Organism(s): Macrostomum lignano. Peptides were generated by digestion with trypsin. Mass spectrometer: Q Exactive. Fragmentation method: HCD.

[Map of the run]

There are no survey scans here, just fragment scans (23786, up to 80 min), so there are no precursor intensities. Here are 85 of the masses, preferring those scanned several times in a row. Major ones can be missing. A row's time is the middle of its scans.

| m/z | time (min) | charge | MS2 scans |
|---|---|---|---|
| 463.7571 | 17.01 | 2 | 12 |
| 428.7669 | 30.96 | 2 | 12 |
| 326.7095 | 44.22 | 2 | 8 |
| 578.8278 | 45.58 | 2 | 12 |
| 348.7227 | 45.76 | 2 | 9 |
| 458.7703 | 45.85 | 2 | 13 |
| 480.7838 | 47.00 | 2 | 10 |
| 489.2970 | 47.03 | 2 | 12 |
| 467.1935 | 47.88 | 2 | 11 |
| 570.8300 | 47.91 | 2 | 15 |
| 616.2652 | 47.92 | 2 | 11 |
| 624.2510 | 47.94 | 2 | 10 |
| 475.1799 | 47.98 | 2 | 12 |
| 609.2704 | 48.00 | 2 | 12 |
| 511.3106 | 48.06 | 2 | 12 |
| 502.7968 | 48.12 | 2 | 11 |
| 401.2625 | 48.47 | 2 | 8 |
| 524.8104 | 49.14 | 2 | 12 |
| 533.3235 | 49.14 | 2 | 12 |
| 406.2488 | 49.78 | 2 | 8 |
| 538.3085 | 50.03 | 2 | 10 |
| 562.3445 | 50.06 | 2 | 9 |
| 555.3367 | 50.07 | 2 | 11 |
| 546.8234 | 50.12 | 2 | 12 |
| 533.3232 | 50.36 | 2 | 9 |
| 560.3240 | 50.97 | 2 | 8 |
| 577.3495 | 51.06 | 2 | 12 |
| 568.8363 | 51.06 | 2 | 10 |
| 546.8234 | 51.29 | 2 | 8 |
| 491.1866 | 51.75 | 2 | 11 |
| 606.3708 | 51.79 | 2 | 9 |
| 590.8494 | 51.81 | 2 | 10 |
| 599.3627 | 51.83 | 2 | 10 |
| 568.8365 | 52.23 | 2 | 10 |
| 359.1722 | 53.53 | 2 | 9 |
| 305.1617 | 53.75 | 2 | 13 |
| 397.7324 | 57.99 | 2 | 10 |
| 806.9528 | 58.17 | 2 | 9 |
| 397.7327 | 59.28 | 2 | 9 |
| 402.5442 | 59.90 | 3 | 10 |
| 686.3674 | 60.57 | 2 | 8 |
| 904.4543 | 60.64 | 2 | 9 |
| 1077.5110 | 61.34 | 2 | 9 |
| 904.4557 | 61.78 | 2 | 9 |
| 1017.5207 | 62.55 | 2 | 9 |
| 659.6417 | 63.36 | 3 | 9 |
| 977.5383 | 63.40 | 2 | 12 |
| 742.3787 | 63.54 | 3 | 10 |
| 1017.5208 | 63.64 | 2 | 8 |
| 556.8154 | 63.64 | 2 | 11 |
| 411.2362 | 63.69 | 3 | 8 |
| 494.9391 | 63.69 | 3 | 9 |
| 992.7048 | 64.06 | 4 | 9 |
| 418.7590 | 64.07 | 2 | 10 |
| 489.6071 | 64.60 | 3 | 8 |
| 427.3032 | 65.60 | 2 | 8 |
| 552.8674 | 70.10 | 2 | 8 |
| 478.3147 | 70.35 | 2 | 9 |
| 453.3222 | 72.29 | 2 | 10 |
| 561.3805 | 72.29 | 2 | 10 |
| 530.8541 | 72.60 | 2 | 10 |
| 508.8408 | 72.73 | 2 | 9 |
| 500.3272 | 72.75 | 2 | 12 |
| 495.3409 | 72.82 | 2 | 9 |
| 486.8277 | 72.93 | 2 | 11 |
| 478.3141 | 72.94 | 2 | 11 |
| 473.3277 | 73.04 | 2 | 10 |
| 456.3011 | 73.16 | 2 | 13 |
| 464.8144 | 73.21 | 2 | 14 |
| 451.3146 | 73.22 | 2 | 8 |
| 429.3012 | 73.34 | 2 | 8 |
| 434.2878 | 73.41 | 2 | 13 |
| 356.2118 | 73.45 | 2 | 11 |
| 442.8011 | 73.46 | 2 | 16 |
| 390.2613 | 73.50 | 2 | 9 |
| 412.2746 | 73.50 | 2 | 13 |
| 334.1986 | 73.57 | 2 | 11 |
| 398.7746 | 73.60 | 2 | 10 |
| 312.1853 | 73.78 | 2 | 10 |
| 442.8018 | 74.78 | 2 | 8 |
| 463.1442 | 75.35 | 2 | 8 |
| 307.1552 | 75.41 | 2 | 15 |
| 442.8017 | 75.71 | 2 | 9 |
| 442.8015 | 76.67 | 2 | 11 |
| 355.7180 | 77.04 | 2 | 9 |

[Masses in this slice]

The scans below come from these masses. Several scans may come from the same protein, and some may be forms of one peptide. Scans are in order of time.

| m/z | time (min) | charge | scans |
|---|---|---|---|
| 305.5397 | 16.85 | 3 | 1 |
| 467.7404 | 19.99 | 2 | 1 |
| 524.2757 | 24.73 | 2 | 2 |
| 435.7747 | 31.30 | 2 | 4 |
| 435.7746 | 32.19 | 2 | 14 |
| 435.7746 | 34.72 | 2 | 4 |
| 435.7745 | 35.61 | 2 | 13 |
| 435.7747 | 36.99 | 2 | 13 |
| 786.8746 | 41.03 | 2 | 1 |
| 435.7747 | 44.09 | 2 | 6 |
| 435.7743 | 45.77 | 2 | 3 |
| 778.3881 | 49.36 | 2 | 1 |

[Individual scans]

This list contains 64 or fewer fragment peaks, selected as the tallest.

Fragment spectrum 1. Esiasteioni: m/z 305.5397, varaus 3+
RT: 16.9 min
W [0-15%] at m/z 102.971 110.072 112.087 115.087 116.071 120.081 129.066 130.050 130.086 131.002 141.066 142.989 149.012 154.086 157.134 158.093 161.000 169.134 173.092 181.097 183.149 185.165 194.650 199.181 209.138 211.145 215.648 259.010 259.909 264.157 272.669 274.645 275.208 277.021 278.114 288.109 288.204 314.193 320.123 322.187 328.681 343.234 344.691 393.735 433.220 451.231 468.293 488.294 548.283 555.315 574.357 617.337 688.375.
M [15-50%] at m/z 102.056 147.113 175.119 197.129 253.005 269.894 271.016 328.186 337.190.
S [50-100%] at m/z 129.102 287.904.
Top candidate: KVIADIKK (90%)
From: Charged multivesicular body protein 2a (A0A1I8I3Q9)
Assigned peaks: 129.102 y1-H2O | 147.113 y1 | 130.086 y1-NH3 | 194.650 y3++ | 275.208 y2 | 574.357 y5 | 211.145 b2-NH3

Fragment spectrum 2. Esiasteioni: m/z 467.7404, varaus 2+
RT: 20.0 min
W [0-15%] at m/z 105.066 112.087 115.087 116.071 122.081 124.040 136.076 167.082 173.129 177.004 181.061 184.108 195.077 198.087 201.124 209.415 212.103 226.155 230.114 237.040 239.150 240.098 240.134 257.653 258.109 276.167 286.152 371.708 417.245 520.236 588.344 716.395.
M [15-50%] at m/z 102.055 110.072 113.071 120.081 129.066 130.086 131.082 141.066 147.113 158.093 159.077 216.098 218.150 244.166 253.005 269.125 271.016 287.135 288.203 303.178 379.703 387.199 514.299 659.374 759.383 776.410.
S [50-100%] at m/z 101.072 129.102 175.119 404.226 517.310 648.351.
Top candidate: ASQMITQR (90%)
From: Stress-associated endoplasmic reticulum protein (BOX15_Mlig006245g1, A0A267GEK5)
Assigned peaks: 648.351 y5 | 101.072 immonium Q | 517.310 y4 | 404.226 y3 | 175.119 y1 | 379.703 y6-H2O++ | 131.082 a2 | 776.410 y6 | 159.077 b2 | 216.098 internal SQ | 759.383 y6-NH3 | 269.125 b3-H2O | 303.178 y2 | 287.135 b3 | 141.066 b2-H2O | 158.093 y1-NH3 | 387.199 y3-NH3 | 286.152 y2-NH3 | 212.103 internal TQ-H2O | 230.114 internal TQ | 198.087 internal SQ-H2O | 112.087 immonium R-NH3

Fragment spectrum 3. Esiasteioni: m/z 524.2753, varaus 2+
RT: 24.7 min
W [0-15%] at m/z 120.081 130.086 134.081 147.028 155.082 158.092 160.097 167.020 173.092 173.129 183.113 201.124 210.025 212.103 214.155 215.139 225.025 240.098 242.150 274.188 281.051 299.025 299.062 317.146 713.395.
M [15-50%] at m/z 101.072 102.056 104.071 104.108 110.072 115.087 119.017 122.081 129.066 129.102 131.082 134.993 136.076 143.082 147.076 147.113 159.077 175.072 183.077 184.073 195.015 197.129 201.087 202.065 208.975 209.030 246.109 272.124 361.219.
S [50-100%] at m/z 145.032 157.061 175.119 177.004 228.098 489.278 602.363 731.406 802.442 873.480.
Top candidate: SSAAELQSVR (99%)
From: Uncharacterized protein (BOX15_Mlig011350g1, A0A267EXP9)
Assigned peaks: 731.406 y6 | 802.442 y7 | 602.363 y5 | 228.098 b3-H2O | 157.061 b2-H2O | 873.480 y8 | 175.119 y1 | 489.278 y4 | 147.076 a2 | 246.109 b3 | 175.072 b2 | 361.219 y3 | 102.056 immonium E | 143.082 internal AA | 115.087 internal AA-CO | 201.087 internal AE | 183.077 internal AE-H2O | 131.082 internal SA-CO | 101.072 immonium Q | 159.077 internal SA | 272.124 internal AAE | 317.146 b4 | 713.395 y6-H2O | 274.188 y2 | 158.092 y1-NH3 | 173.092 internal AE-CO | 242.150 internal LQ | 214.155 internal LQ-CO

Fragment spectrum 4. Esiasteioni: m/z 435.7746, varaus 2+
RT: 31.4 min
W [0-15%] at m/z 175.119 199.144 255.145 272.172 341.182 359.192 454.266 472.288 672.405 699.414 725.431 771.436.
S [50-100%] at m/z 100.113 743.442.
Top candidate: ALTLSLPR (80%)
From: Protein kinase domain-containing protein (A0A1I8IP76), if the peptide is right
Assigned peaks: 255.145 y2-NH3 | 272.172 y2 | 472.288 y4 | 175.119 y1

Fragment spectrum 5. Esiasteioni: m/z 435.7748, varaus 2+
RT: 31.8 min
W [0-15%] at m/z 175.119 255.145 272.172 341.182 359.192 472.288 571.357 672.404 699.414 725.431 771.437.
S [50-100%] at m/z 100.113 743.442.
Top candidate: ALTLSLPR (80%)
From: Protein kinase domain-containing protein (A0A1I8IP76), if the peptide is right
Assigned peaks: 255.145 y2-NH3 | 272.172 y2 | 472.288 y4 | 175.119 y1

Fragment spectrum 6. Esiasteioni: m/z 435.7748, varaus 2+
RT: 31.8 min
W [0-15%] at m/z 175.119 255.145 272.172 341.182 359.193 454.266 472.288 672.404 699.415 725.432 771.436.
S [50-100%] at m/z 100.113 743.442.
Top candidate: ALTLSLPR (80%)
From: Protein kinase domain-containing protein (A0A1I8IP76), if the peptide is right
Assigned peaks: 255.145 y2-NH3 | 272.172 y2 | 472.288 y4 | 175.119 y1

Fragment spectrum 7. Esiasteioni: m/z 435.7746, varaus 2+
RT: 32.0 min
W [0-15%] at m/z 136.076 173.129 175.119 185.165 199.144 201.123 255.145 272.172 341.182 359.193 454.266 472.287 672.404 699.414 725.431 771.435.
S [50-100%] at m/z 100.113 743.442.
Top candidate: ALTLSLPR (75%)
From: Protein kinase domain-containing protein (A0A1I8IP76), if the peptide is right
Assigned peaks: 272.172 y2 | 255.145 y2-NH3 | 175.119 y1 | 472.287 y4

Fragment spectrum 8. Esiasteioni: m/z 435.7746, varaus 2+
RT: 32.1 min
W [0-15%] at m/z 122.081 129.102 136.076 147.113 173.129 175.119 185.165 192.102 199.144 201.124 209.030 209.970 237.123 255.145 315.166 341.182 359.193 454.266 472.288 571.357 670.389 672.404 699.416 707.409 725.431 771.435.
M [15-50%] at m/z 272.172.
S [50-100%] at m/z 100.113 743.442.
Top candidate: ALTLSLPR (60%)
From: Protein kinase domain-containing protein (A0A1I8IP76), if the peptide is right
Assigned peaks: 272.172 y2 | 255.145 y2-NH3 | 175.119 y1 | 472.288 y4

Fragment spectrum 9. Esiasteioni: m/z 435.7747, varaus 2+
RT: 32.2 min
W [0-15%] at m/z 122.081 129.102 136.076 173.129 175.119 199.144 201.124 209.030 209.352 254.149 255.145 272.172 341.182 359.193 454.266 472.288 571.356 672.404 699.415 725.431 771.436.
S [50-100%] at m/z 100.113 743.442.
Top candidate: ALTLSLPR (70%)
From: Protein kinase domain-containing protein (A0A1I8IP76), if the peptide is right
Assigned peaks: 272.172 y2 | 255.145 y2-NH3 | 175.119 y1 | 472.288 y4

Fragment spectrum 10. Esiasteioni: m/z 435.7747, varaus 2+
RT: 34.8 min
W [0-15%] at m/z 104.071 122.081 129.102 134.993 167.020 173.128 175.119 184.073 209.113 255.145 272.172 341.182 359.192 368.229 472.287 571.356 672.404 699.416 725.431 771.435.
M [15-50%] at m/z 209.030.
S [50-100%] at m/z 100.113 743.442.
Top candidate: ALTLSLPR (70%)
From: Protein kinase domain-containing protein (A0A1I8IP76), if the peptide is right
Assigned peaks: 255.145 y2-NH3 | 272.172 y2 | 175.119 y1 | 472.287 y4 | 368.229 y3-NH3

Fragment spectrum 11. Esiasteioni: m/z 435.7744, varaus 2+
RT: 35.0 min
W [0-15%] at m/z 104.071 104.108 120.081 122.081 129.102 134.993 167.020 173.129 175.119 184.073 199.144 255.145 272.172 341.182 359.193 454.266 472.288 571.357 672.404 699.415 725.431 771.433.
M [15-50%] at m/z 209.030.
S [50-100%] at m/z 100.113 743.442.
Top candidate: ALTLSLPR (65%)
From: Protein kinase domain-containing protein (A0A1I8IP76), if the peptide is right
Assigned peaks: 255.145 y2-NH3 | 272.172 y2 | 175.119 y1 | 472.288 y4

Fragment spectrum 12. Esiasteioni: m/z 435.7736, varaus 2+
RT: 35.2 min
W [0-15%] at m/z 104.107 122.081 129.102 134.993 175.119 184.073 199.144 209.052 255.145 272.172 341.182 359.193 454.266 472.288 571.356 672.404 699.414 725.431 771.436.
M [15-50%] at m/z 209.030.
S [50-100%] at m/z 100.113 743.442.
Top candidate: ALTLSLPR (70%)
From: Protein kinase domain-containing protein (A0A1I8IP76), if the peptide is right
Assigned peaks: 255.145 y2-NH3 | 272.172 y2 | 175.119 y1 | 472.288 y4

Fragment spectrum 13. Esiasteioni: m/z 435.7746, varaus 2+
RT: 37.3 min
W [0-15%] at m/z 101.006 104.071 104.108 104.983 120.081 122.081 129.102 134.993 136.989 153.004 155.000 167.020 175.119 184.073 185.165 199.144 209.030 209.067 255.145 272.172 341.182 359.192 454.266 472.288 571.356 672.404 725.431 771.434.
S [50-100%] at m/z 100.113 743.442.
Top candidate: ALTLSLPR (60%)
From: Protein kinase domain-containing protein (A0A1I8IP76), if the peptide is right
Assigned peaks: 255.145 y2-NH3 | 272.172 y2 | 175.119 y1 | 472.288 y4

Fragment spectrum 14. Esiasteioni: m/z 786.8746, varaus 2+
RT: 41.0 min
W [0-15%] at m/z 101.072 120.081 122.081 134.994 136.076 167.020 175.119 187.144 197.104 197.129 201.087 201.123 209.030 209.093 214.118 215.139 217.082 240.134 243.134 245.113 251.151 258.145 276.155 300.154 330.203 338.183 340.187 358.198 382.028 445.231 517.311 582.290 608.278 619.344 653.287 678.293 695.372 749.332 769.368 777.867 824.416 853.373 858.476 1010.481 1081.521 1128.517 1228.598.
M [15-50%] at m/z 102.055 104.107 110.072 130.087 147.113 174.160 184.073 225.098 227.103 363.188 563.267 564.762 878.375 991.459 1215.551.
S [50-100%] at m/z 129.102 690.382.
Top candidate: [Acetyl]-TTISHLEADAESEK (99%)
From: Methyltransferase domain-containing protein (BOX15_Mlig014729g1, A0A267DEP5)
Assigned peaks: 129.102 y1-H2O | 227.103 b2-H2O | 110.072 immonium H | 147.113 y1 | 363.188 y3 | 991.459 y9 | 563.267 y5 | 130.087 y1-NH3 | 1215.551 y11 | 878.375 y8 | 102.055 immonium E | 225.098 internal SH | 564.762 y10++ | 258.145 y2-H2O | 1128.517 y10 | 582.290 b5 | 749.332 y7 | 358.198 b3 | 215.139 internal TI | 824.416 b7 | 1010.481 b9 | 695.372 b6 | 608.278 y11++ | 340.187 b3-H2O | 445.231 b4 | 338.183 internal ISH | 187.144 internal TI-CO | 245.113 b2 | 201.123 internal IS | 243.134 internal LE | 276.155 y2 | 197.104 internal SH-CO | 251.151 internal HL | 330.203 a3 | 1081.521 b10 | 197.129 internal TI-H2O | 777.867 parent-H2O++ | 678.293 y6 | 201.087 internal EA | 217.082 internal ES

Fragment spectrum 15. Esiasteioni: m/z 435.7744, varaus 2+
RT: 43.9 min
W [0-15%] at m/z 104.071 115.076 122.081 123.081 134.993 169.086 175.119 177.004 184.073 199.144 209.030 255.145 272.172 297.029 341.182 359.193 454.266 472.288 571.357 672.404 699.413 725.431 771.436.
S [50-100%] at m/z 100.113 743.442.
Top candidate: ALTLSLPR (65%)
From: Protein kinase domain-containing protein (A0A1I8IP76), if the peptide is right
Assigned peaks: 255.145 y2-NH3 | 272.172 y2 | 472.288 y4 | 175.119 y1

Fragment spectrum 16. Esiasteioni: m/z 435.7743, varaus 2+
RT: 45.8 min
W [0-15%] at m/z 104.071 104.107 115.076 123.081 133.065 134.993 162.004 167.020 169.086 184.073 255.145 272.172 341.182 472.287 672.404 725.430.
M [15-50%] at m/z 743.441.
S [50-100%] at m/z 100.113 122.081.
Top candidate: ALTLSLPR (55%)
From: Protein kinase domain-containing protein (A0A1I8IP76), if the peptide is right
Assigned peaks: 255.145 y2-NH3 | 272.172 y2 | 472.287 y4

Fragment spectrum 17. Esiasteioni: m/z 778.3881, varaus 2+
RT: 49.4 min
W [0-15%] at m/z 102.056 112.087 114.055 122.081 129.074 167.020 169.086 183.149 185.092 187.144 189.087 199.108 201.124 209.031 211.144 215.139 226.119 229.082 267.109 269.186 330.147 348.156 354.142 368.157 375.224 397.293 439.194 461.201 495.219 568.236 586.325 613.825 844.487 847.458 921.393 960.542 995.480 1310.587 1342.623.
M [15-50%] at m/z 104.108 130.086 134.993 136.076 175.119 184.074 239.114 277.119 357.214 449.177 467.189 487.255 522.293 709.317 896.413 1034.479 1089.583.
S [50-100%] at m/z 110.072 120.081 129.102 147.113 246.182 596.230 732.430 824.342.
Top candidate: [Acetyl]-ADTHEIDPLFEVK (99%)
From: Uncharacterized protein (BOX15_Mlig011350g1, A0A267EXP9)
Assigned peaks: 110.072 immonium H | 120.081 immonium F | 824.342 b7 | 596.230 b5 | 147.113 y1 | 129.102 y1-H2O | 732.430 y6 | 246.182 y2 | 467.189 b4 | 130.086 y1-NH3 | 1034.479 b9 | 709.317 b6 | 277.119 internal FE | 522.293 y4 | 487.255 internal PLFE | 357.214 y3-H2O | 239.114 internal TH | 1089.583 y9 | 449.177 b4-H2O | 439.194 a4 | 960.542 y8 | 267.109 internal HE | 375.224 y3 | 613.825 y10++ | 461.201 b8++ | 495.219 internal HEID | 211.144 internal PL | 921.393 b8 | 102.056 immonium E | 368.157 internal THE | 229.082 b2 | 1310.587 b11 | 183.149 internal PL-CO | 847.458 y7 | 568.236 a5 | 354.142 internal DTH | 586.325 internal PLFEV | 114.055 b1

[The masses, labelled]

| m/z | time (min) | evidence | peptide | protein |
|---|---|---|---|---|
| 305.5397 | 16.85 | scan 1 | KVIADIKK | Charged multivesicular body protein 2a (A0A1I8I3Q9) |
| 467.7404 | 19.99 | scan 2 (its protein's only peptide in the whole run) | ASQMITQR | Stress-associated endoplasmic reticulum protein (A0A267GEK5) (rests on one peptide) |
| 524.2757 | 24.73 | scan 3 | SSAAELQSVR | Uncharacterized protein (A0A267EXP9) |
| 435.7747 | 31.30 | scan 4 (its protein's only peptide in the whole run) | ALTLSLPR (uncertain) | Protein kinase domain-containing protein (A0A1I8IP76), if the peptide is right (rests on one peptide) |
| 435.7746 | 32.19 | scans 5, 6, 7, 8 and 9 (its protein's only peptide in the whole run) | ALTLSLPR (uncertain) | Protein kinase domain-containing protein (A0A1I8IP76), if the peptide is right (rests on one peptide) |
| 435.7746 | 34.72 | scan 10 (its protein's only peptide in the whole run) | ALTLSLPR (uncertain) | Protein kinase domain-containing protein (A0A1I8IP76), if the peptide is right (rests on one peptide) |
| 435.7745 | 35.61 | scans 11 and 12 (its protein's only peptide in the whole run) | ALTLSLPR (uncertain) | Protein kinase domain-containing protein (A0A1I8IP76), if the peptide is right (rests on one peptide) |
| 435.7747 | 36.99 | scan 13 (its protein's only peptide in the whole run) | ALTLSLPR (uncertain) | Protein kinase domain-containing protein (A0A1I8IP76), if the peptide is right (rests on one peptide) |
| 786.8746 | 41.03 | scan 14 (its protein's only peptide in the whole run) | [Acetyl]-TTISHLEADAESEK | Methyltransferase domain-containing protein (A0A267DEP5) (rests on one peptide) |
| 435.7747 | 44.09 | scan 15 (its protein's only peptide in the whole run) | ALTLSLPR (uncertain) | Protein kinase domain-containing protein (A0A1I8IP76), if the peptide is right (rests on one peptide) |
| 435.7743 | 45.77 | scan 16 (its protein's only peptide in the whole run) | ALTLSLPR (uncertain) | Protein kinase domain-containing protein (A0A1I8IP76), if the peptide is right (rests on one peptide) |
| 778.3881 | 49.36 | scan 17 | [Acetyl]-ADTHEIDPLFEVK | Uncharacterized protein (A0A267EXP9) |

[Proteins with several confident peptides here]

- Scans 3 and 17: 2 peptides of Uncharacterized protein (BOX15_Mlig011350g1, A0A267EXP9). These scans cover residues 2-14 and 67-76 of its 303 residues.